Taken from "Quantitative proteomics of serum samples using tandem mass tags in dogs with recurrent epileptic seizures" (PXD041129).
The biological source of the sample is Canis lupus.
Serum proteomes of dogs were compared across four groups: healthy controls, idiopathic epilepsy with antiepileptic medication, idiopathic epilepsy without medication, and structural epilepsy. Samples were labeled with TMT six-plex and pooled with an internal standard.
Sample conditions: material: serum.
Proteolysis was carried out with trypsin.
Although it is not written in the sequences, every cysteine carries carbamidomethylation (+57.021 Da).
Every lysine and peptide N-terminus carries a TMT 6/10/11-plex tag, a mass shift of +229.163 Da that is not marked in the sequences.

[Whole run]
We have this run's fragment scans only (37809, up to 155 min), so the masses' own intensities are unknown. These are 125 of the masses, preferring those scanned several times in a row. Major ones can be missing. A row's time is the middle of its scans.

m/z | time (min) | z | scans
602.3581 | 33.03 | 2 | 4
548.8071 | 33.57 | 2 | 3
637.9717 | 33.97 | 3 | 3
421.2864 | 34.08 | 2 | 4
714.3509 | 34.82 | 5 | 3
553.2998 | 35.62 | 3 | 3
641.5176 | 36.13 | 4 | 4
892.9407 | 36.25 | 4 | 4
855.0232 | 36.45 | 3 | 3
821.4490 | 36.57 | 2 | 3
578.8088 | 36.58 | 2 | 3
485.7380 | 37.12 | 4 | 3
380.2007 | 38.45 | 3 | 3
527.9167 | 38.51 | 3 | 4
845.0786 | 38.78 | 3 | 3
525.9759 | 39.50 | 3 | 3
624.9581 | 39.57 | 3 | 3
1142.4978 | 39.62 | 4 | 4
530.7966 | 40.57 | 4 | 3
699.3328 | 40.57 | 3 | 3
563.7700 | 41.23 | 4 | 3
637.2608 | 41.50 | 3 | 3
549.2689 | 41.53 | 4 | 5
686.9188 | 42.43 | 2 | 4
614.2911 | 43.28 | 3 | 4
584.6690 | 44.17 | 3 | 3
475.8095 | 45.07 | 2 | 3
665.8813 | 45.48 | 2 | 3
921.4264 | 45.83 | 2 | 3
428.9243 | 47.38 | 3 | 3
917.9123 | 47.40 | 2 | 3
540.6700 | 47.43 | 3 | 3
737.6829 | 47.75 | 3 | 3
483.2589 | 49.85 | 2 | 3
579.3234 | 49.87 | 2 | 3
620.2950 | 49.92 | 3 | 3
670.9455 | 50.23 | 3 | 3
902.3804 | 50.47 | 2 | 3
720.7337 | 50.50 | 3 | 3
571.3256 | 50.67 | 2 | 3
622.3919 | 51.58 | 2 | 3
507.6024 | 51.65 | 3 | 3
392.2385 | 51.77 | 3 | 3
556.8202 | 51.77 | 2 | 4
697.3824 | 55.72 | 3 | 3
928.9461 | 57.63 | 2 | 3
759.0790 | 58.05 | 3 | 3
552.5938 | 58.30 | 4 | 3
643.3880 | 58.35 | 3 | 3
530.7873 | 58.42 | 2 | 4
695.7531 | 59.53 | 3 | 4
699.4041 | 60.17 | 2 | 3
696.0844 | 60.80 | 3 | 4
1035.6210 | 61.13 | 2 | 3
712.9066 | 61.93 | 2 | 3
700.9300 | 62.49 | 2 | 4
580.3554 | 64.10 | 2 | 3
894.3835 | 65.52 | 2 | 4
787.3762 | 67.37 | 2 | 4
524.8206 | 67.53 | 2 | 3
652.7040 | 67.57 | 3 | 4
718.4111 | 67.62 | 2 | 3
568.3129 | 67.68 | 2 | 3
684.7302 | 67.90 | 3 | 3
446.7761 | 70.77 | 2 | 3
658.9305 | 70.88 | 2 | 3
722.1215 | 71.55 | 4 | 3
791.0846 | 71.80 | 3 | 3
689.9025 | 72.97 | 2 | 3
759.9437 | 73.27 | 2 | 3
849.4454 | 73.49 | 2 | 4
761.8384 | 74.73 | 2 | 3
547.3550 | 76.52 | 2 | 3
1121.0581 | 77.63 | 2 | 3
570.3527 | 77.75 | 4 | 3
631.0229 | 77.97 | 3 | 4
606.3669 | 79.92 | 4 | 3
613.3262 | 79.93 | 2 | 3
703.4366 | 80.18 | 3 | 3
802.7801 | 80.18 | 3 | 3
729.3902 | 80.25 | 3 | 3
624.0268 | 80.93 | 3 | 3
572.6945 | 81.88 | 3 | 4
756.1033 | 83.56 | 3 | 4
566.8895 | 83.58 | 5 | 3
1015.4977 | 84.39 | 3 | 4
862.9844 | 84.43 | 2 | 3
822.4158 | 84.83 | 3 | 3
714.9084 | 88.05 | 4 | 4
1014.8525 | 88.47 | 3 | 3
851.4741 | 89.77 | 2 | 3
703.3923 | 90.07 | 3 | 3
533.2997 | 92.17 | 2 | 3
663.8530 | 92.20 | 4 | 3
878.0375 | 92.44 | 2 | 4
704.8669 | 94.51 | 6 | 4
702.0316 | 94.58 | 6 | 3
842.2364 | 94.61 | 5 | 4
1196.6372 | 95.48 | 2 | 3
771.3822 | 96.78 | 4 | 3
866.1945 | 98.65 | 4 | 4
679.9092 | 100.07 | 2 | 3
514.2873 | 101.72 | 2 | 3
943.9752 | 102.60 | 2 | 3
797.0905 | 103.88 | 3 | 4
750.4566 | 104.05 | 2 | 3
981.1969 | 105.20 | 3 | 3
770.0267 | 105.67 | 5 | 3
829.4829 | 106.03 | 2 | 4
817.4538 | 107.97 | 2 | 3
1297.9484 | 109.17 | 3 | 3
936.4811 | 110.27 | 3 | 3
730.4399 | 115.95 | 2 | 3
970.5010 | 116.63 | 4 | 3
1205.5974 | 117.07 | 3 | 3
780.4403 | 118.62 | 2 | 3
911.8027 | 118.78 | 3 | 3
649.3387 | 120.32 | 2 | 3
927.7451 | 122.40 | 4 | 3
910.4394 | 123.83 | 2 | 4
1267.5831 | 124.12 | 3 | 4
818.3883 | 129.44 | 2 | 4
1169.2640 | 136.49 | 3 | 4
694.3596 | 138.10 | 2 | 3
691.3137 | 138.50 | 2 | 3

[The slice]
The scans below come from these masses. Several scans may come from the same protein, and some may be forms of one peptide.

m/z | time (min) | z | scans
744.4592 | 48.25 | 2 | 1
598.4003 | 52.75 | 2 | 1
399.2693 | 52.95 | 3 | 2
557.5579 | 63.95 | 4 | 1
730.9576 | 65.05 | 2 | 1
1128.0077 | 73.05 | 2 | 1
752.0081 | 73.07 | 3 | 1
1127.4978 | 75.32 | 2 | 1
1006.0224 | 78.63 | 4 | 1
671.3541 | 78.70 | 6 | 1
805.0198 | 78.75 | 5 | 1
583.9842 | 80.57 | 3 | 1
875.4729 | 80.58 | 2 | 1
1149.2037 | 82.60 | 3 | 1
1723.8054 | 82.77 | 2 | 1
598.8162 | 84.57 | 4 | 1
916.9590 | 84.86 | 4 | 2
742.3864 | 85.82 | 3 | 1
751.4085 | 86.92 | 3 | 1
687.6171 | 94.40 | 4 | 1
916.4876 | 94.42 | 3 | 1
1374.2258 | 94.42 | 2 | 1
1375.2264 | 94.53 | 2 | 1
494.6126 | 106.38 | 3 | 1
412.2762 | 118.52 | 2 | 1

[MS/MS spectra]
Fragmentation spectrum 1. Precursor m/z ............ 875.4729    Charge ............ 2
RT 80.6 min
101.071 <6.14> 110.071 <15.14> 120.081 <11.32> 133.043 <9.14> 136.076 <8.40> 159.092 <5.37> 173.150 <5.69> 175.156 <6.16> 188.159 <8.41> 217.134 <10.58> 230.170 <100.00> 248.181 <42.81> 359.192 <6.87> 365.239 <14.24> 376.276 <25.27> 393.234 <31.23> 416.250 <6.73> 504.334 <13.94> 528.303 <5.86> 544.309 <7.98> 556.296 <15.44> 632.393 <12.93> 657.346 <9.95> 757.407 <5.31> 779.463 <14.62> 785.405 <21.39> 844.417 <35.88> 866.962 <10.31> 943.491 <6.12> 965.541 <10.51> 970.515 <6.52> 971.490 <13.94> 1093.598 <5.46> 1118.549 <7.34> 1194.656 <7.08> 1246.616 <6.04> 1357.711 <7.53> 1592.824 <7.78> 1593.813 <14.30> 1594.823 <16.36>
Proposed peptide: YYTQWFQQK
Estimated confidence: likely, 75%
Identified fragments: 230.170 [whole tag] | 393.234 [b(1)] | 376.276 [y(1)] | 785.405 [b(4)] | 556.296 [b(2)] | 779.463 [y(4)] | 365.239 [a(1)] | 504.334 [y(2)] | 971.490 [b(5)] | 632.393 [y(3)] | 120.081 [Imm-F] | 965.541 [y(5)] | 866.962 [p-NH3++] | 657.346 [b(3)] | 136.076 [Imm-Y] | 1357.711 [y(8)] | 1118.549 [b(6)] | 1194.656 [y(7)] | 101.071 [Imm-Q] | 943.491 [a(5)] | 1246.616 [b(7)] | 528.303 [a(2)] | 1093.598 [y(6)] | 159.092 [Imm-W] | 757.407 [a(4)]

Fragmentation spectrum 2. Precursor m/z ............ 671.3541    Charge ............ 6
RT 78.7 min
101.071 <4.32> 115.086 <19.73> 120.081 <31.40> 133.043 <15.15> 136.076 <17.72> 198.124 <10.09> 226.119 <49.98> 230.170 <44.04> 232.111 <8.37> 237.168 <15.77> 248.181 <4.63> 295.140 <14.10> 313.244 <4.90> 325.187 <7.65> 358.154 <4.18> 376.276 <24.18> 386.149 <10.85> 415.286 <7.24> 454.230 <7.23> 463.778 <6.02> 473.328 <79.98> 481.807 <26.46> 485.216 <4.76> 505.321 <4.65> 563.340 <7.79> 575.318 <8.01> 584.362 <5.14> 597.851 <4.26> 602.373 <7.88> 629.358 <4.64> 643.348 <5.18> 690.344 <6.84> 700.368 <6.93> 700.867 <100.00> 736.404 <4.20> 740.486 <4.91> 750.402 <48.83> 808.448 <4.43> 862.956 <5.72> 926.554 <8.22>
Proposed peptide: KLFDYCDVPQCVSTSFDCGKPQVEPK selected as M+2
Estimated confidence: very likely, 90%
Identified fragments: 700.867 [b(7)++] | 473.328 [y(2)] | 226.119 [internal-PQ] | 750.402 [b(8)++] | 230.170 [whole tag] | 120.081 [Imm-F] | 481.807 [b(4)++] | 376.276 [y(1)] | 136.076 [Imm-Y] | 237.168 [y(2)++] | 133.043 [Imm-C(cam)] | 386.149 [internal-PQC] | 198.124 [internal-PQ-CO] | 926.554 [y(6)] | 575.318 [internal-CGK] | 602.373 [y(3)] | 563.340 [b(5)++] | 325.187 [internal-VPQ] | 415.286 [b(3)-H2O++] | 454.230 [internal-PQVE] | 690.344 [internal-DCGK] | 463.778 [y(6)++] | 862.956 [b(10)++] | 643.348 [b(6)++] | 584.362 [y(3)-H2O] | 485.216 [internal-VPQC] | 808.448 [y(10)++] | 101.071 [Imm-Q]

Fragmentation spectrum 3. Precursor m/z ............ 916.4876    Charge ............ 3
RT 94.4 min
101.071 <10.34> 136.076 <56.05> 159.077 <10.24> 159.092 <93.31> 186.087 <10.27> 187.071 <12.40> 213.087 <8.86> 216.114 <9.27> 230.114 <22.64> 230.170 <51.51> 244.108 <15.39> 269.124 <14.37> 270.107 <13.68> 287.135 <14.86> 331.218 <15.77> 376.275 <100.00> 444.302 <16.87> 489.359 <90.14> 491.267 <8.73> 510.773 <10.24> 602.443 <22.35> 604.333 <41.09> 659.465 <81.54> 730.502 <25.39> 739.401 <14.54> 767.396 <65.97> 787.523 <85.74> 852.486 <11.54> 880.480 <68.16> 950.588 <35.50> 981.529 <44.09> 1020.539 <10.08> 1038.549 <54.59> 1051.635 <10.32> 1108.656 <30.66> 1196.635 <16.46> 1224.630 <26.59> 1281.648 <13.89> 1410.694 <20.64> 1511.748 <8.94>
Proposed peptide: TLCYITGWGETQGTYGAGLLK
Estimated confidence: near certain, 99%
Identified fragments: 376.275 [y(1)] | 159.092 [Imm-W] | 489.359 [y(2)] | 787.523 [y(6)] | 659.465 [y(4)] | 880.480 [b(5)] | 767.396 [b(4)] | 136.076 [Imm-Y] | 1038.549 [b(7)] | 230.170 [whole tag] | 981.529 [b(6)] | 604.333 [b(3)] | 950.588 [y(7)] | 1108.656 [y(9)] | 1224.630 [b(8)] | 730.502 [y(5)] | 230.114 [internal-TQ] | 602.443 [y(3)] | 1410.694 [b(10)] | 444.302 [b(2)] | 1196.635 [a(8)] | 331.218 [b(1)] | 244.108 [internal-GW] | 287.135 [internal-TQG] | 739.401 [a(4)] | 269.124 [internal-TQG-H2O] | 1281.648 [b(9)] | 187.071 [internal-GE] | 852.486 [a(5)] | 101.071 [Imm-Q] | 1051.635 [y(8)] | 186.087 [internal-QG] | 159.077 [internal-TG] | 1020.539 [b(7)-H2O] | 216.114 [internal-GW-CO] | 1511.748 [b(11)]

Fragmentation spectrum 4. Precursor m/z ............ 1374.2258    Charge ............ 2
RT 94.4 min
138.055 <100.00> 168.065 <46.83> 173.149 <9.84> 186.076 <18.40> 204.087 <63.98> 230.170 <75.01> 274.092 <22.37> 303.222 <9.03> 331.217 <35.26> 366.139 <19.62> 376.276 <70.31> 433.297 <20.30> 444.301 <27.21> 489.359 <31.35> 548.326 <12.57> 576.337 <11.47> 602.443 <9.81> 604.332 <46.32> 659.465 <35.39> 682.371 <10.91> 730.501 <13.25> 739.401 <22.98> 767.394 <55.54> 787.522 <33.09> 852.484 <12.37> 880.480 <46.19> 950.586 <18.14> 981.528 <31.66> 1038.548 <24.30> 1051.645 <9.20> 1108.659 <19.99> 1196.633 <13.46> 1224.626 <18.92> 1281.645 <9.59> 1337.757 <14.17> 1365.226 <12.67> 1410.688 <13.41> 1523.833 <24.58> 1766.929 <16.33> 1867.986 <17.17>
Same neutral mass as scan 3, at another charge and at about the same time. Recurring here: that scan's y(1), y(2), y(3), y(4), y(5), y(6), y(7) and y(9).
Proposed peptide: TLCYITGWGETQGTYGAGLLK
Estimated confidence: near certain, 99%
Identified fragments: 230.170 [whole tag] | 376.276 [y(1)] | 767.394 [b(4)] | 604.332 [b(3)] | 880.480 [b(5)] | 659.465 [y(4)] | 331.217 [b(1)] | 787.522 [y(6)] | 981.528 [b(6)] | 489.359 [y(2)] | 444.301 [b(2)] | 1523.833 [y(13)] | 1038.548 [b(7)] | 739.401 [a(4)] | 1108.659 [y(9)] | 1224.626 [b(8)] | 950.586 [y(7)] | 1867.986 [y(16)] | 1766.929 [y(15)] | 1337.757 [y(11)] | 1196.633 [a(8)] | 1410.688 [b(10)] | 730.501 [y(5)] | 1365.226 [p-H2O++] | 852.484 [a(5)] | 576.337 [a(3)] | 602.443 [y(3)] | 1281.645 [b(9)] | 303.222 [a(1)]

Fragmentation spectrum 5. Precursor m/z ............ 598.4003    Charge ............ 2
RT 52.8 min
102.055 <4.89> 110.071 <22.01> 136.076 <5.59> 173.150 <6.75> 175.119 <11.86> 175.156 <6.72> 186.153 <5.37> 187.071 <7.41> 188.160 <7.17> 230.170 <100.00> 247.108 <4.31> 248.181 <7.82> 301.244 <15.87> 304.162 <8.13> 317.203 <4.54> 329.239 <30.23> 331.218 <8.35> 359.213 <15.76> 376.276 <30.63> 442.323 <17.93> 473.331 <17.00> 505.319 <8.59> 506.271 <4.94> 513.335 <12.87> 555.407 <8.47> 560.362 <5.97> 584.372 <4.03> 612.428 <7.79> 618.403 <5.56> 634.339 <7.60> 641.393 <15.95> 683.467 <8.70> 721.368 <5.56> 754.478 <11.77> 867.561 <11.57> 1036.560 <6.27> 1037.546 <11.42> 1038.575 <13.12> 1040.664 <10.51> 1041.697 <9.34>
Proposed peptide: VILGAHK
Estimated confidence: near certain, 99%
Identified fragments: 230.170 [whole tag] | 376.276 [y(1)] | 329.239 [b(1)] | 110.071 [Imm-H] | 442.323 [b(2)] | 641.393 [y(4)] | 301.244 [a(1)] | 513.335 [y(2)] | 754.478 [y(5)] | 867.561 [y(6)] | 683.467 [b(5)] | 555.407 [b(3)] | 612.428 [b(4)] | 584.372 [y(3)]

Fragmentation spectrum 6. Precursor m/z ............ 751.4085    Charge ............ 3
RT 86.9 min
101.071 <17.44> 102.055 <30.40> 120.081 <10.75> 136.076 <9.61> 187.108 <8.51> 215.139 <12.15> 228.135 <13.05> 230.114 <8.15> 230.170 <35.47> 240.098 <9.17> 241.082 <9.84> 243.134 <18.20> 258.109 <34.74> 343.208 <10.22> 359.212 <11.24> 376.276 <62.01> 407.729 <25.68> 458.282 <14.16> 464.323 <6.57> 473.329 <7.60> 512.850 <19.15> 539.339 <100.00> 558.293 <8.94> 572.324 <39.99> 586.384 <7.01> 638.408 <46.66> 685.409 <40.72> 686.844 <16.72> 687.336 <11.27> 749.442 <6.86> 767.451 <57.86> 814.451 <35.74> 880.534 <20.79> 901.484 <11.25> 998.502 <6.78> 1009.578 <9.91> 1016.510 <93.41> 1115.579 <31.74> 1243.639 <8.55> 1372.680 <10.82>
Proposed peptide: EVNLESDVQEIEVYK
Estimated confidence: near certain, 99%
Identified fragments: 539.339 [y(2)] | 1016.510 [b(7)] | 376.276 [y(1)] | 767.451 [y(4)] | 638.408 [y(3)] | 685.409 [b(4)] | 572.324 [b(3)] | 814.451 [b(5)] | 230.170 [whole tag] | 258.109 [internal-QE] | 1115.579 [b(8)] | 102.055 [Imm-E] | 880.534 [y(5)] | 243.134 [internal-LE] | 101.071 [Imm-Q] | 458.282 [b(2)] | 228.135 [internal-NL] | 215.139 [internal-LE-CO] | 901.484 [b(6)] | 359.212 [b(1)] | 1372.680 [b(10)] | 1009.578 [y(6)] | 136.076 [Imm-Y] | 240.098 [internal-QE-H2O] | 1243.639 [b(9)] | 230.114 [internal-QE-CO] | 749.442 [y(4)-H2O] | 998.502 [b(7)-H2O]

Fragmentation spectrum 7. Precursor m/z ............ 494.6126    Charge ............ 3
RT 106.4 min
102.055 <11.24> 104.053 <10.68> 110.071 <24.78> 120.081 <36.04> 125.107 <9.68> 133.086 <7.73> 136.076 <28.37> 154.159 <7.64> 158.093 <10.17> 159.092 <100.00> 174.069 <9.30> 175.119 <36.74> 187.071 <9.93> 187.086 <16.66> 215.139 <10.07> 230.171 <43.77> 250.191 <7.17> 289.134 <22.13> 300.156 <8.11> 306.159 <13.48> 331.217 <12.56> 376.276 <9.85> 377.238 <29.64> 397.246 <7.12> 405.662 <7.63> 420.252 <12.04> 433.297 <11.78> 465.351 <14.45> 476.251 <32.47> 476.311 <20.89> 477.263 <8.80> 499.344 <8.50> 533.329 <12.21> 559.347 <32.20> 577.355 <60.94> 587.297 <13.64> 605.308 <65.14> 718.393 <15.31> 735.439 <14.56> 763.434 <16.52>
Proposed peptide: FVTWIEGIMR selected as M+1
Estimated confidence: near certain, 99%
Identified fragments: 159.092 [Imm-W] | 605.308 [y(5)] | 577.355 [b(3)] | 230.171 [whole tag] | 175.119 [y(1)] | 120.081 [Imm-F] | 559.347 [b(3)-H2O] | 377.238 [b(1)] | 289.134 [y(2)-NH3] | 476.311 [b(2)] | 763.434 [b(4)] | 718.393 [y(6)] | 735.439 [a(4)] | 587.297 [y(5)-H2O] | 306.159 [y(2)] | 102.055 [Imm-E] | 104.053 [Imm-M] | 158.093 [y(1)-NH3] | 187.071 [internal-EG] | 300.156 [internal-IEG]

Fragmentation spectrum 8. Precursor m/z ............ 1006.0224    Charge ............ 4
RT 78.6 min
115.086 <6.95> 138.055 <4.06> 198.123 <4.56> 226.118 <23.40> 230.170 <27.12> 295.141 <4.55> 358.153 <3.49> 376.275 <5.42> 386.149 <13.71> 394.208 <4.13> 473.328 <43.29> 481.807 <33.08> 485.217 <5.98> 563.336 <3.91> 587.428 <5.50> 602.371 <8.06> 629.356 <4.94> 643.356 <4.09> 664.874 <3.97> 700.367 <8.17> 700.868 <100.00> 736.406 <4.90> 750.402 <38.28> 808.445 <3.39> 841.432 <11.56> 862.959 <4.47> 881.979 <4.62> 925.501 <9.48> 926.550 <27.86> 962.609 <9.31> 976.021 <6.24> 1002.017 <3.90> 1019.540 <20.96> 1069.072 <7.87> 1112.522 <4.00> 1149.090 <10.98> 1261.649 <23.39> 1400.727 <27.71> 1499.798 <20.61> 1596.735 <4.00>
Proposed peptide: KLFDYCDVPQCVSTSFDCGKPQVEPK
Estimated confidence: near certain, 99%
Identified fragments: 700.868 [b(7)++] | 473.328 [y(2)] | 750.402 [b(8)++] | 481.807 [b(4)++] | 926.550 [y(6)] | 1400.727 [b(7)] | 230.170 [whole tag] | 226.118 [internal-PQ] | 1261.649 [y(18)++] | 1019.540 [y(14)++] | 1499.798 [b(8)] | 386.149 [internal-PQC] | 841.432 [y(18)+++] | 1149.090 [y(16)++] | 925.501 [y(12)++] | 962.609 [b(4)] | 602.371 [y(3)] | 1069.072 [y(15)++] | 976.021 [y(13)++] | 485.217 [internal-VPQC] | 587.428 [b(1)] | 376.275 [y(1)] | 881.979 [y(11)++] | 198.123 [internal-PQ-CO] | 862.959 [b(10)++] | 643.356 [b(6)++] | 563.336 [b(5)++] | 808.445 [y(10)++]

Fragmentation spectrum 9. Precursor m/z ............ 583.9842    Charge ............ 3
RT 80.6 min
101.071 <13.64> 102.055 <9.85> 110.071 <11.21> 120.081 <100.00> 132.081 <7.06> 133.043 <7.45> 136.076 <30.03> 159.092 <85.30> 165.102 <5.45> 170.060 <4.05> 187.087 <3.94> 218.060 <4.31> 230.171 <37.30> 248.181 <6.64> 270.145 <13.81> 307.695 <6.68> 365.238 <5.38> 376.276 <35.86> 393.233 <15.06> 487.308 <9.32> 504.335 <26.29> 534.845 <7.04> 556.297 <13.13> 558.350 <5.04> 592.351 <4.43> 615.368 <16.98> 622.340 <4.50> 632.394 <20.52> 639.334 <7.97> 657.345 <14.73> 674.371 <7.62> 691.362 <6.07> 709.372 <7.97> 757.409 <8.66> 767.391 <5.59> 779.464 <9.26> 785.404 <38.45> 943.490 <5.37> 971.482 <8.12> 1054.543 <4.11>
Proposed peptide: YYTQWFQQK
Estimated confidence: likely, 75%
Identified fragments: 120.081 [Imm-F] | 159.092 [Imm-W] | 785.404 [b(4)] | 230.171 [whole tag] | 376.276 [y(1)] | 136.076 [Imm-Y] | 504.335 [y(2)] | 632.394 [y(3)] | 615.368 [y(3)-NH3] | 393.233 [b(1)] | 657.345 [b(3)] | 101.071 [Imm-Q] | 556.297 [b(2)] | 487.308 [y(2)-NH3] | 779.464 [y(4)] | 757.409 [a(4)] | 971.482 [b(5)] | 639.334 [b(3)-H2O] | 767.391 [b(4)-H2O] | 365.238 [a(1)] | 943.490 [a(5)]

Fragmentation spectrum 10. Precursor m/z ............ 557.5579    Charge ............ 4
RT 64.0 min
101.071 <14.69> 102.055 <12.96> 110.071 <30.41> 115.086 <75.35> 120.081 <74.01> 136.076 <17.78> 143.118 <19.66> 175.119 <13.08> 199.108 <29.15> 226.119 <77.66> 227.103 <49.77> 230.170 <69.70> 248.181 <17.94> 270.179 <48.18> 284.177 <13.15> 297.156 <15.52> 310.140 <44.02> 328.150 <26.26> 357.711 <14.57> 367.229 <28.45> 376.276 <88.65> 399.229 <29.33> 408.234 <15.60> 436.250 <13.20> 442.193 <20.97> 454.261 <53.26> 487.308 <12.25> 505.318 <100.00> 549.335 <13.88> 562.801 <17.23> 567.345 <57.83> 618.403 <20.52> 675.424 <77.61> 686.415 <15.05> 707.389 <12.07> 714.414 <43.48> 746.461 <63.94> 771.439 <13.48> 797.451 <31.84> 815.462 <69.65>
Proposed peptide: HSIFTPETNPQAGLEK
Estimated confidence: near certain, 99%
Identified fragments: 505.318 [y(2)] | 376.276 [y(1)] | 226.119 [internal-PQ] | 675.424 [y(4)] | 120.081 [Imm-F] | 230.170 [whole tag] | 815.462 [b(5)] | 746.461 [y(5)] | 567.345 [b(3)] | 454.261 [b(2)] | 227.103 [internal-PE] | 310.140 [internal-TPE-H2O] | 714.414 [b(4)] | 797.451 [b(5)-H2O] | 110.071 [Imm-H] | 399.229 [b(5)-H2O++] | 199.108 [internal-TP] | 367.229 [b(1)] | 328.150 [internal-TPE] | 442.193 [internal-PETN] | 618.403 [y(3)] | 562.801 [b(8)-H2O++] | 408.234 [b(5)++] | 297.156 [internal-PQA] | 686.415 [a(4)] | 101.071 [Imm-Q] | 357.711 [b(4)++] | 549.335 [b(3)-H2O] | 436.250 [b(2)-H2O] | 284.177 [b(3)++] | 102.055 [Imm-E] | 487.308 [y(2)-H2O]

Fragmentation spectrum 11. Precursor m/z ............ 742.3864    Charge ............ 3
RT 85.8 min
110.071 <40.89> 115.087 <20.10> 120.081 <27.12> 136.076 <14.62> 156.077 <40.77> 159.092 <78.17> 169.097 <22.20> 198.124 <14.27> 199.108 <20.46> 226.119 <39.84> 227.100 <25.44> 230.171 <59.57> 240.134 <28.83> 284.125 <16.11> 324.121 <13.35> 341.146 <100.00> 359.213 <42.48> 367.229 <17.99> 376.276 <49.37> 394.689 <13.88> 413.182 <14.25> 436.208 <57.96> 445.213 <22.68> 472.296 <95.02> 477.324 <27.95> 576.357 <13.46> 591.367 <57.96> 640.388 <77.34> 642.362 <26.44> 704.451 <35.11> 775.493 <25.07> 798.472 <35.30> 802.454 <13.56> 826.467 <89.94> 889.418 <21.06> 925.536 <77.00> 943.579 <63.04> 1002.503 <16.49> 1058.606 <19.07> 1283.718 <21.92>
Proposed peptide: HFCGGTLISPEWVLTAAH
Estimated confidence: likely, 70%
Identified fragments: 159.092 [Imm-W] | 230.171 [whole tag] | 436.208 [b(6)-H2O++] | 110.071 [Imm-H] | 156.077 [y(1)] | 120.081 [Imm-F] | 445.213 [b(6)++] | 889.418 [b(6)] | 367.229 [b(1)] | 1002.503 [b(7)] | 413.182 [internal-PEW] | 394.689 [b(5)++]

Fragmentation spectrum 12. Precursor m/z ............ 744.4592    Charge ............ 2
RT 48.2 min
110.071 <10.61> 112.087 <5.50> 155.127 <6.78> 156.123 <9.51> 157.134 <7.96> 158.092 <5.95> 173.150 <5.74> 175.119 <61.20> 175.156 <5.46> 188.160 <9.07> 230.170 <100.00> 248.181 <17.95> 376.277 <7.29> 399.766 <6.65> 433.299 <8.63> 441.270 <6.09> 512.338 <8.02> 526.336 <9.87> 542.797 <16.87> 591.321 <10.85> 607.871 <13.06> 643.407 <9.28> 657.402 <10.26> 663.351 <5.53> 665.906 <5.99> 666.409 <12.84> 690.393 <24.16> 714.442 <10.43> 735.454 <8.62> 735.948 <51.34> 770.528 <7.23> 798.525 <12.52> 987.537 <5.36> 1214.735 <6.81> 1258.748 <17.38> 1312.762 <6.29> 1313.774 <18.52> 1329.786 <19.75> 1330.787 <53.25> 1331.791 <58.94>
Proposed peptide: PNKPGVYVR
Estimated confidence: near certain, 98%
Identified fragments: 230.170 [whole tag] | 175.119 [y(1)] | 735.948 [p-NH3++] | 690.393 [y(6)] | 607.871 [b(7)++] | 798.525 [b(3)] | 657.402 [b(8)++] | 526.336 [b(6)++] | 735.454 [p-H2O++] | 512.338 [internal-KPG] | 770.528 [a(3)] | 1214.735 [b(7)] | 441.270 [b(2)] | 158.092 [y(1)-NH3] | 112.087 [Imm-R-NH3]

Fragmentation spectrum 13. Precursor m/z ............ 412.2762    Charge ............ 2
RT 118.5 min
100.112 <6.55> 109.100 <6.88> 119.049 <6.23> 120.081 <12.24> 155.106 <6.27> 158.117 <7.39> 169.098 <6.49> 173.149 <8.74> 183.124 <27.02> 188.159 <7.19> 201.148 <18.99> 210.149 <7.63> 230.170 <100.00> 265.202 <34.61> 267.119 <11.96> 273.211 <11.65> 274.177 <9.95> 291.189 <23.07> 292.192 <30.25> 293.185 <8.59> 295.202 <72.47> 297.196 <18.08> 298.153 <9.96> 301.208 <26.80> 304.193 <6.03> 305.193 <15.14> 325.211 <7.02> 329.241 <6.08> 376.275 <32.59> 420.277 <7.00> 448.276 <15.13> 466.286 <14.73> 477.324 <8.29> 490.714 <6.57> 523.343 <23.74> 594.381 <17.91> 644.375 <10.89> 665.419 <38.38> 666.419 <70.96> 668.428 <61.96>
Proposed peptide: no confident match

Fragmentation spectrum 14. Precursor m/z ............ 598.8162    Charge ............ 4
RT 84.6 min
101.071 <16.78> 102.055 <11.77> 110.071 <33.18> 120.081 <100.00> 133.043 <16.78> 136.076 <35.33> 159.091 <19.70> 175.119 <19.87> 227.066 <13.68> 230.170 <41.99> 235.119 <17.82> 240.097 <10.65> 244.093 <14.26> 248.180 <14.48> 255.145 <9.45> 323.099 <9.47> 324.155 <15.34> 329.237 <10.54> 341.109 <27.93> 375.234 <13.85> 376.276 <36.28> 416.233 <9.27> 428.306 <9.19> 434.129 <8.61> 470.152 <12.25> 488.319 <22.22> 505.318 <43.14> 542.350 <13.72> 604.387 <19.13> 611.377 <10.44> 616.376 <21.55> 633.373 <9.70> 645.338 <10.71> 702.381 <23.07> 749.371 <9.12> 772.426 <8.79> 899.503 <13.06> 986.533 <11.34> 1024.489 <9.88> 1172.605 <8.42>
Proposed peptide: VVGGCVANPHSWPWQISLR
Estimated confidence: very likely, 90%
Identified fragments: 230.170 [whole tag] | 110.071 [Imm-H] | 702.381 [b(5)] | 488.319 [y(4)] | 616.376 [y(5)] | 175.119 [y(1)] | 159.091 [Imm-W] | 101.071 [Imm-Q] | 133.043 [Imm-C(cam)] | 375.234 [y(3)] | 542.350 [b(4)] | 899.503 [y(7)] | 986.533 [b(8)] | 645.338 [b(11)-H2O++] | 329.237 [b(1)] | 428.306 [b(2)] | 1172.605 [y(9)]

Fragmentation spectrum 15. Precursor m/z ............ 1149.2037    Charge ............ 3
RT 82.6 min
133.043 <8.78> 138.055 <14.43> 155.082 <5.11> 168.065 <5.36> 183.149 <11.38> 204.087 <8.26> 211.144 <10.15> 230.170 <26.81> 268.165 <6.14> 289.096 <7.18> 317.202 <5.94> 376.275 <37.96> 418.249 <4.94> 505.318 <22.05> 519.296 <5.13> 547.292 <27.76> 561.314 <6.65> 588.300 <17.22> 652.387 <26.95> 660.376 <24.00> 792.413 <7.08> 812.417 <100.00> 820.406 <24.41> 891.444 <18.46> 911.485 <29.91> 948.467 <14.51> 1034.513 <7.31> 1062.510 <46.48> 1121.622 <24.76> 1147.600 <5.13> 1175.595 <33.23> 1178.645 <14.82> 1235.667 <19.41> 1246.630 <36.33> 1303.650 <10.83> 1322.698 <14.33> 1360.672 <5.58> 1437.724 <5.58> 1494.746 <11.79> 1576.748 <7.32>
Proposed peptide: STELCAGNLAGGTDSCQGDSGGPLVCFEK
Estimated confidence: near certain, 99%
Identified fragments: 812.417 [y(4)] | 1062.510 [b(8)] | 376.275 [y(1)] | 1246.630 [b(10)] | 1175.595 [b(9)] | 911.485 [y(5)] | 547.292 [b(3)] | 652.387 [y(3)] | 230.170 [whole tag] | 1121.622 [y(7)] | 820.406 [b(5)] | 660.376 [b(4)] | 505.318 [y(2)] | 1235.667 [y(9)] | 891.444 [b(6)] | 1178.645 [y(8)] | 948.467 [b(7)] | 1322.698 [y(10)] | 1494.746 [y(12)] | 183.149 [internal-PL-CO] | 1303.650 [b(11)] | 211.144 [internal-PL] | 133.043 [Imm-C(cam)] | 1576.748 [b(14)] | 1034.513 [a(8)] | 289.096 [internal-CQ] | 792.413 [a(5)] | 561.314 [y(7)++] | 268.165 [internal-GPL] | 317.202 [b(1)] | 1437.724 [y(11)] | 1360.672 [b(12)] | 519.296 [a(3)] | 1147.600 [a(9)] | 155.082 [internal-GP] | 418.249 [b(2)]

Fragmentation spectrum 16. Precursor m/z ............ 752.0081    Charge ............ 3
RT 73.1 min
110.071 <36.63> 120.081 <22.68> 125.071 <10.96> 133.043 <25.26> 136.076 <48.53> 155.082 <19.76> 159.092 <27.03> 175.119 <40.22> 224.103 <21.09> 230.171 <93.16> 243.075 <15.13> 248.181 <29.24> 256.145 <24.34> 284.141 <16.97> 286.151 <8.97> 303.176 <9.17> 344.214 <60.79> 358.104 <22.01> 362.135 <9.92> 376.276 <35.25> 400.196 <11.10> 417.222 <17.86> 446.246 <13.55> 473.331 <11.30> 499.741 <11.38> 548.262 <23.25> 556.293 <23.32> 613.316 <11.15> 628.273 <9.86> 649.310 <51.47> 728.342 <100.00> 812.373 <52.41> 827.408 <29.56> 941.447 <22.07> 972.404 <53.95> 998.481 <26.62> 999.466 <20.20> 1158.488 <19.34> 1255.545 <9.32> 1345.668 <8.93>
Proposed peptide: NPDGDVNGPWCYTMNQR selected as M+1
Estimated confidence: near certain, 99%
Identified fragments: 728.342 [b(5)] | 230.171 [whole tag] | 344.214 [b(1)] | 972.404 [y(7)] | 812.373 [y(6)] | 649.310 [y(5)] | 136.076 [Imm-Y] | 175.119 [y(1)] | 827.408 [b(6)] | 159.092 [Imm-W] | 998.481 [b(8)] | 133.043 [Imm-C(cam)] | 256.145 [internal-PW-CO] | 556.293 [b(3)] | 548.262 [y(4)] | 941.447 [b(7)] | 155.082 [internal-GP] | 1158.488 [y(8)] | 417.222 [y(3)] | 284.141 [internal-PW] | 613.316 [b(4)] | 400.196 [y(3)-NH3] | 628.273 [y(9)++] | 1255.545 [y(9)] | 303.176 [y(2)] | 286.151 [y(2)-NH3]

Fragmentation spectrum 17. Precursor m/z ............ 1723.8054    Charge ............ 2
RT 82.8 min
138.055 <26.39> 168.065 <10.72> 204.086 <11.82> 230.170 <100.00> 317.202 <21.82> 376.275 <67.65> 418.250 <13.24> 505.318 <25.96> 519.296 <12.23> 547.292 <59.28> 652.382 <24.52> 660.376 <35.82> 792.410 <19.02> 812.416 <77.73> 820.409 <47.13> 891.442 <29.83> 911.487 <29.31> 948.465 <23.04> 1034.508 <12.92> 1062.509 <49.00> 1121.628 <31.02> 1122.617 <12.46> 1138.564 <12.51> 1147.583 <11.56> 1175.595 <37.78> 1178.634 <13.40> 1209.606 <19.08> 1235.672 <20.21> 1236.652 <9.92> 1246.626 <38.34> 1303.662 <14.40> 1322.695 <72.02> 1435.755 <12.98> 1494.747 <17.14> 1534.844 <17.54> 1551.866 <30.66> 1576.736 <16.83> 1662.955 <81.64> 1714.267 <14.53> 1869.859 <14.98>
Proposed peptide: STELCAGNLAGGTDSCQGDSGGPLVCFEK selected as M+1
Estimated confidence: near certain, 99%
Identified fragments: 230.170 [whole tag] | 812.416 [y(4)] | 1322.695 [y(10)] | 376.275 [y(1)] | 547.292 [b(3)] | 1062.509 [b(8)] | 820.409 [b(5)] | 1246.626 [b(10)] | 1175.595 [b(9)] | 660.376 [b(4)] | 1121.628 [y(7)] | 891.442 [b(6)] | 911.487 [y(5)] | 505.318 [y(2)] | 652.382 [y(3)] | 948.465 [b(7)] | 317.202 [b(1)] | 1235.672 [y(9)] | 792.410 [a(5)] | 1494.747 [y(12)] | 1576.736 [b(14)] | 1869.859 [y(15)] | 1303.662 [b(11)] | 1178.634 [y(8)] | 418.250 [b(2)] | 1034.508 [a(8)] | 519.296 [a(3)]

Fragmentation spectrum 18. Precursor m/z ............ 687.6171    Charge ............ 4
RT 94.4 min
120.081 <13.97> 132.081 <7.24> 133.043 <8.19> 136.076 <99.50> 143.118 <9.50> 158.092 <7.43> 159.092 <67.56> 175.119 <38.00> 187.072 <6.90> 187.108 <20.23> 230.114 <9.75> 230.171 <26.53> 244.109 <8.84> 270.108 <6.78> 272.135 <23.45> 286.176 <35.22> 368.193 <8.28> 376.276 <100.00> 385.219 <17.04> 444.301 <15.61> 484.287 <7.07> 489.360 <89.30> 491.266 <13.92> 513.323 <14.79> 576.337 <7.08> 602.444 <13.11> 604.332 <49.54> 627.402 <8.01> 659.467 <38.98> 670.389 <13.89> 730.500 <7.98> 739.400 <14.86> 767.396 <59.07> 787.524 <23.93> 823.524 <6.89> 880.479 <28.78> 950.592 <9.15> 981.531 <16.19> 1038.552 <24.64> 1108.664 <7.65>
The same neutral mass as scan 3, in a different charge state and at about the same time. The peaks in common include scan 3's y(1), y(2), y(3), y(4), y(5), y(6), y(7) and y(9).
Proposed peptide: TLCYITGWGETQGTYGAGLLK
Estimated confidence: near certain, 99%
Identified fragments: 376.276 [y(1)] | 136.076 [Imm-Y] | 489.360 [y(2)] | 159.092 [Imm-W] | 767.396 [b(4)] | 604.332 [b(3)] | 659.467 [y(4)] | 880.479 [b(5)] | 230.171 [whole tag] | 1038.552 [b(7)] | 787.524 [y(6)] | 981.531 [b(6)] | 444.301 [b(2)] | 739.400 [a(4)] | 602.444 [y(3)] | 230.114 [internal-TQ] | 950.592 [y(7)] | 244.109 [internal-GW] | 133.043 [Imm-C(cam)] | 730.500 [y(5)] | 1108.664 [y(9)] | 576.337 [a(3)] | 187.072 [internal-GE]

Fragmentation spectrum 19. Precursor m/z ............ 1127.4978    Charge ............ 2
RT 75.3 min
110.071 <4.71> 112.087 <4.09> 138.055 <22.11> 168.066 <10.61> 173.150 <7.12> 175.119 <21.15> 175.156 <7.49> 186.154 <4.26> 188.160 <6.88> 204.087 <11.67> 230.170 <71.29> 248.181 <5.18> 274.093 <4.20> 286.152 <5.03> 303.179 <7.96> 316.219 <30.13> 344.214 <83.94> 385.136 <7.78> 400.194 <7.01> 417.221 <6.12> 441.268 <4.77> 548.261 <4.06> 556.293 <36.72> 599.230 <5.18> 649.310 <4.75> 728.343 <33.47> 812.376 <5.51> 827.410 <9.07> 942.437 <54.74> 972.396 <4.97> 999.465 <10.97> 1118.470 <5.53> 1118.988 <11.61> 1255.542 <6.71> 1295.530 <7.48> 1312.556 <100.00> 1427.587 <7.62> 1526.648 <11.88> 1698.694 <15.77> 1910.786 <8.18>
Proposed peptide: NPDGDVN(deam)GPWCYTMNQR
Estimated confidence: near certain, 99%
Identified fragments: 1312.556 [y(10)] | 344.214 [b(1)] | 230.170 [whole tag] | 942.437 [b(7)] | 556.293 [b(3)] | 728.343 [b(5)] | 316.219 [a(1)] | 175.119 [y(1)] | 1698.694 [y(14)] | 1526.648 [y(12)] | 1118.988 [p-NH3++] | 999.465 [b(8)] | 827.410 [b(6)] | 1910.786 [y(16)] | 303.179 [y(2)] | 385.136 [internal-PDGD] | 1427.587 [y(11)] | 1295.530 [y(10)-NH3] | 400.194 [y(3)-NH3] | 1255.542 [y(9)] | 417.221 [y(3)] | 812.376 [y(6)] | 599.230 [internal-PDGDVN(deam)] | 286.152 [y(2)-NH3] | 972.396 [y(7)] | 441.268 [b(2)] | 649.310 [y(5)] | 112.087 [Imm-R-NH3] | 548.261 [y(4)]

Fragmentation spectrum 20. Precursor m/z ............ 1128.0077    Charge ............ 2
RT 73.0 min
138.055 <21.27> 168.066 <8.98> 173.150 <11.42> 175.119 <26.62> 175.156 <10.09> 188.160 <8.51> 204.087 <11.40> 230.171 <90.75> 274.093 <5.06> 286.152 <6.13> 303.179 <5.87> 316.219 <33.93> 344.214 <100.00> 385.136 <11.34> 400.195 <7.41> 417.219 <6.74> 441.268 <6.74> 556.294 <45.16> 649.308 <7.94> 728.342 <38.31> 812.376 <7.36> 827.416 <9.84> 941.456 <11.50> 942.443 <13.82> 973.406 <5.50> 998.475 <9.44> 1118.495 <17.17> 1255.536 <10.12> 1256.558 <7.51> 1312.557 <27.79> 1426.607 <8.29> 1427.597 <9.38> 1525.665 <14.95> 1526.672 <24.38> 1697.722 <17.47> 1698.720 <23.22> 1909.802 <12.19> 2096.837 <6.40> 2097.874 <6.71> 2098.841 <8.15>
Proposed peptide: NPDGDVNGPWCYTMNQR selected as M+2
Estimated confidence: near certain, 99%
Identified fragments: 344.214 [b(1)] | 230.171 [whole tag] | 556.294 [b(3)] | 728.342 [b(5)] | 316.219 [a(1)] | 1312.557 [y(10)] | 175.119 [y(1)] | 1526.672 [y(12) isotope] | 1698.720 [y(14) isotope] | 1697.722 [y(14)] | 1118.495 [p-NH3++] | 1525.665 [y(12)] | 1909.802 [y(16)] | 941.456 [b(7)] | 385.136 [internal-PDGD] | 1255.536 [y(9)] | 827.416 [b(6)] | 998.475 [b(8)] | 1426.607 [y(11)] | 649.308 [y(5)] | 400.195 [y(3)-NH3] | 812.376 [y(6)] | 417.219 [y(3)] | 441.268 [b(2)] | 286.152 [y(2)-NH3] | 303.179 [y(2)]

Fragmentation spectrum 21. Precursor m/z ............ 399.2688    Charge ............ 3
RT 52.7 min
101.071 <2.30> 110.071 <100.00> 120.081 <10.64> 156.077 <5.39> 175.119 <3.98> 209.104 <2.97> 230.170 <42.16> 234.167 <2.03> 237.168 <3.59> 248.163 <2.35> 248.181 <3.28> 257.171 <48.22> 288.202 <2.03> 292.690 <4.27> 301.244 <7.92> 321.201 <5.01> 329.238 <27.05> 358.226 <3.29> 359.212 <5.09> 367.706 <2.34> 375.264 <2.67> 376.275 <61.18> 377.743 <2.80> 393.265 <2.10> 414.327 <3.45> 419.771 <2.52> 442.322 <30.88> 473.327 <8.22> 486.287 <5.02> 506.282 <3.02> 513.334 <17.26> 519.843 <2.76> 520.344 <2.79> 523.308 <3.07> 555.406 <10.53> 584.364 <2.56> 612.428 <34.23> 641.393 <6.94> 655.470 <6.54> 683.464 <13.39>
Same neutral mass as scan 5, in a different charge state and at about the same time. The peaks in common include that scan's b(1), b(2), b(3), b(4), b(5), y(1), y(2) and y(4).
Proposed peptide: VILGAHK
Estimated confidence: near certain, 99%
Identified fragments: 110.071 [Imm-H] | 376.275 [y(1)] | 257.171 [y(2)++] | 230.170 [whole tag] | 612.428 [b(4)] | 442.322 [b(2)] | 329.238 [b(1)] | 513.334 [y(2)] | 683.464 [b(5)] | 555.406 [b(3)] | 301.244 [a(1)] | 641.393 [y(4)] | 655.470 [a(5)] | 321.201 [y(4)++] | 292.690 [y(3)++] | 414.327 [a(2)] | 209.104 [internal-AH] | 377.743 [y(5)++] | 393.265 [p-H2O+++]

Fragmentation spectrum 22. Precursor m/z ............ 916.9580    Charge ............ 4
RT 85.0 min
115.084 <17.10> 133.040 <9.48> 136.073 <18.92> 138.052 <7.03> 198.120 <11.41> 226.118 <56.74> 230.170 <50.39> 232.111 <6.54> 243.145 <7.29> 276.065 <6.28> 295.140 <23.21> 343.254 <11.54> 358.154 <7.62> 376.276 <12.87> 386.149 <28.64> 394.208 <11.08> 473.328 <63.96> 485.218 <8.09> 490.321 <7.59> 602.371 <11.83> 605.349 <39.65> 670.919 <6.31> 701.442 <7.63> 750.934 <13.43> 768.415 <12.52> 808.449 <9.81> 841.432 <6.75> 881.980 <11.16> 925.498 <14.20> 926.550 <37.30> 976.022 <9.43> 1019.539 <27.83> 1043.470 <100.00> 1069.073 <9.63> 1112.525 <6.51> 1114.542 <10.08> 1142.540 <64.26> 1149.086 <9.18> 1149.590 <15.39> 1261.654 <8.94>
Proposed peptide: LFDYCDVPQCVSTSFDCGKPQVEPK selected as M+1
Estimated confidence: near certain, 98%
Identified fragments: 1043.470 [b(6)] | 1142.540 [b(7)] | 473.328 [y(2)] | 226.118 [internal-PQ] | 230.170 [whole tag] | 605.349 [b(3)] | 926.550 [y(6)] | 386.149 [internal-PQC] | 1019.539 [y(14)++] | 1149.590 [y(16)++ isotope] | 925.498 [y(12)++] | 750.934 [y(9)++] | 376.276 [y(1)] | 768.415 [b(4)] | 602.371 [y(3)] | 343.254 [b(1)] | 881.980 [y(11)++] | 1114.542 [a(7)] | 808.449 [y(10)++] | 1069.073 [y(15)++] | 976.022 [y(13)++] | 1149.086 [y(16)++] | 1261.654 [y(18)++] | 485.218 [internal-VPQC] | 701.442 [y(4)] | 490.321 [b(2)] | 841.432 [y(18)+++] | 670.919 [y(8)++] | 276.065 [internal-CD]

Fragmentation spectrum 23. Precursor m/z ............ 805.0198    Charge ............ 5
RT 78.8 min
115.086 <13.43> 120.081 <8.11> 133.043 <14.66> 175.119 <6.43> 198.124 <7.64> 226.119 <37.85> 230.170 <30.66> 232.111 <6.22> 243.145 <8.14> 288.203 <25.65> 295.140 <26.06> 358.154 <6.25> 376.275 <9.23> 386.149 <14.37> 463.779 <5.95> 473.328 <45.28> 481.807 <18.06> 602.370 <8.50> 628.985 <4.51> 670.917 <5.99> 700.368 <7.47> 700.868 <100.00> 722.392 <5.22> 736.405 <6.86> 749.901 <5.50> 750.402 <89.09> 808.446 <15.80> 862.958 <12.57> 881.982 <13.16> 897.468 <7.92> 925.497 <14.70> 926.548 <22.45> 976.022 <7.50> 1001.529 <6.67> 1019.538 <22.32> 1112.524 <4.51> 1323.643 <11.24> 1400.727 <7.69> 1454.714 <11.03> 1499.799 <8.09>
Same neutral mass as scan 8, at another charge and at about the same time. Recurring here: that scan's y(2), y(3), y(6), y(10)++, y(11)++, y(12)++, y(13)++ and y(14)++.
Proposed peptide: KLFDYCDVPQCVSTSFDCGKPQVEPK
Estimated confidence: near certain, 98%
Identified fragments: 700.868 [b(7)++] | 750.402 [b(8)++] | 473.328 [y(2)] | 226.119 [internal-PQ] | 230.170 [whole tag] | 926.548 [y(6)] | 1019.538 [y(14)++] | 481.807 [b(4)++] | 808.446 [y(10)++] | 925.497 [y(12)++] | 133.043 [Imm-C(cam)] | 386.149 [internal-PQC] | 881.982 [y(11)++] | 862.958 [b(10)++] | 376.275 [y(1)] | 602.370 [y(3)] | 120.081 [Imm-F] | 1499.799 [b(8)] | 1400.727 [b(7)] | 198.124 [internal-PQ-CO] | 976.022 [y(13)++] | 670.917 [y(8)++] | 463.779 [y(6)++]

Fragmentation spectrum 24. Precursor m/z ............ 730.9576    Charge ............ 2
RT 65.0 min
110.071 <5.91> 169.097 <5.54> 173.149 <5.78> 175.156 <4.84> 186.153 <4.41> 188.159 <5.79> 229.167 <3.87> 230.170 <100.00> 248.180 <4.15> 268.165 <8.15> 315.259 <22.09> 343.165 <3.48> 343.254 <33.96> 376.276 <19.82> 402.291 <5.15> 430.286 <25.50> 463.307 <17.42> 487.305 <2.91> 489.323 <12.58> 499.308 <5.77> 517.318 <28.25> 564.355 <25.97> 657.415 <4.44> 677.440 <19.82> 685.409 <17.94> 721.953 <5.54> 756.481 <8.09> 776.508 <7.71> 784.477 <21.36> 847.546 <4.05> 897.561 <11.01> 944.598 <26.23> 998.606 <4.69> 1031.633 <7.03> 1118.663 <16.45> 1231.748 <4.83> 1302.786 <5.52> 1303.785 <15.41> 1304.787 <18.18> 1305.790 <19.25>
Proposed peptide: LSSPAVITSK
Estimated confidence: near certain, 99%
Identified fragments: 230.170 [whole tag] | 343.254 [b(1)] | 517.318 [b(3)] | 944.598 [y(7)] | 564.355 [y(3)] | 430.286 [b(2)] | 315.259 [a(1)] | 784.477 [b(6)] | 376.276 [y(1)] | 677.440 [y(4)] | 685.409 [b(5)] | 463.307 [y(2)] | 1118.663 [y(9)] | 489.323 [a(3)] | 897.561 [b(7)] | 268.165 [internal-PAV] | 756.481 [a(6)] | 776.508 [y(5)] | 1031.633 [y(8)] | 499.308 [b(3)-H2O] | 721.953 [p-H2O++] | 169.097 [internal-PA] | 402.291 [a(2)] | 998.606 [b(8)] | 657.415 [a(5)] | 847.546 [y(6)]

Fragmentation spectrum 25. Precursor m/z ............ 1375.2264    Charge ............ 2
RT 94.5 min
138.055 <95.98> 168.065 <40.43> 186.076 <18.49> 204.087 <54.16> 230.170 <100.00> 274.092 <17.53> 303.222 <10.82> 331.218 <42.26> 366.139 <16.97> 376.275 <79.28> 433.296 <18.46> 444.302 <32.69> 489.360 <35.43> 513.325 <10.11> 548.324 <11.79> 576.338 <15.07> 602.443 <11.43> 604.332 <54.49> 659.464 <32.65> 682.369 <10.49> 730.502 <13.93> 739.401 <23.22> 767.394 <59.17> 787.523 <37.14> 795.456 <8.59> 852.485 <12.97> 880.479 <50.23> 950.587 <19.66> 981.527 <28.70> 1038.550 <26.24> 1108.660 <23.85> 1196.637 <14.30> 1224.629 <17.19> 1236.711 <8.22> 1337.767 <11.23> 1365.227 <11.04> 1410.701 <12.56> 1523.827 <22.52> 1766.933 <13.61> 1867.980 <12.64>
Proposed peptide: TLCYITGWGETQGTYGAGLLK selected as M+2
Estimated confidence: near certain, 99%
Identified fragments: 230.170 [whole tag] | 376.275 [y(1)] | 767.394 [b(4)] | 604.332 [b(3)] | 880.479 [b(5)] | 331.218 [b(1)] | 787.523 [y(6)] | 489.360 [y(2)] | 444.302 [b(2)] | 659.464 [y(4)] | 981.527 [b(6)] | 1038.550 [b(7)] | 1108.660 [y(9)] | 739.401 [a(4)] | 1523.827 [y(13)] | 950.587 [y(7)] | 1224.629 [b(8)] | 576.338 [a(3)] | 1196.637 [a(8)] | 730.502 [y(5)] | 1766.933 [y(15)] | 852.485 [a(5)] | 1867.980 [y(16)] | 1410.701 [b(10)] | 602.443 [y(3)] | 1337.767 [y(11)] | 1365.227 [p-H2O++] | 303.222 [a(1)] | 1236.711 [y(10)]

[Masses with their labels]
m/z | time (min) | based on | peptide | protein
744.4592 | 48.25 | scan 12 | PNKPGVYVR | PLG
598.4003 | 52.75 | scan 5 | VILGAHK | PLG
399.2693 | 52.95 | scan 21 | VILGAHK | PLG
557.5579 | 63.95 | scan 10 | HSIFTPETNPQAGLEK | PLG
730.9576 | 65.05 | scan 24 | LSSPAVITSK | PLG
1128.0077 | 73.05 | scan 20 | NPDGDVNGPWCYTMNQR selected as M+2 | PLG
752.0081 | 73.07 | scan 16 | NPDGDVNGPWCYTMNQR selected as M+1 | PLG
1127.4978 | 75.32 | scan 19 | NPDGDVN(deam)GPWCYTMNQR | PLG
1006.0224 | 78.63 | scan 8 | KLFDYCDVPQCVSTSFDCGKPQVEPK | PLG
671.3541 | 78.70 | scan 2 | KLFDYCDVPQCVSTSFDCGKPQVEPK selected as M+2 | PLG
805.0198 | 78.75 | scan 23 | KLFDYCDVPQCVSTSFDCGKPQVEPK | PLG
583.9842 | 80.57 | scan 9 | YYTQWFQQK (uncertain) | -
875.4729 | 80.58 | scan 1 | YYTQWFQQK (uncertain) | -
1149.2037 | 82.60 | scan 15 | STELCAGNLAGGTDSCQGDSGGPLVCFEK | PLG
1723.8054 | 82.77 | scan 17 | STELCAGNLAGGTDSCQGDSGGPLVCFEK selected as M+1 | PLG
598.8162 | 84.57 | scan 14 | VVGGCVANPHSWPWQISLR | PLG
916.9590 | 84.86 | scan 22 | LFDYCDVPQCVSTSFDCGKPQVEPK selected as M+1 | PLG
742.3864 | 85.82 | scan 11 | HFCGGTLISPEWVLTAAH (uncertain) | PLG, if the peptide is right
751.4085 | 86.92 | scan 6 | EVNLESDVQEIEVYK | PLG
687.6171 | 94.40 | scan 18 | TLCYITGWGETQGTYGAGLLK | PLG
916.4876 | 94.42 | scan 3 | TLCYITGWGETQGTYGAGLLK | PLG
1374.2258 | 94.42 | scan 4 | TLCYITGWGETQGTYGAGLLK | PLG
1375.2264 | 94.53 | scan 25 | TLCYITGWGETQGTYGAGLLK selected as M+2 | PLG
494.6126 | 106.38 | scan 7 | FVTWIEGIMR selected as M+1 | PLG
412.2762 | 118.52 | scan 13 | not assigned | -

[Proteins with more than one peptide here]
- Scans 2, 3, 4, 5, 6, 7, 8, 10, 12, 14, 15, 16, 17, 18, 19, 20, 21, 22, 23, 24 and 25: 12 peptides of Plasminogen (PLG, A0A8C0N481). These scans cover residues 515-530, 535-577, 583-601, 637-658, 673-682, 699-719, 743-771, 789-797 and 801-810 of its 812 residues. Scan 11 may belong here too.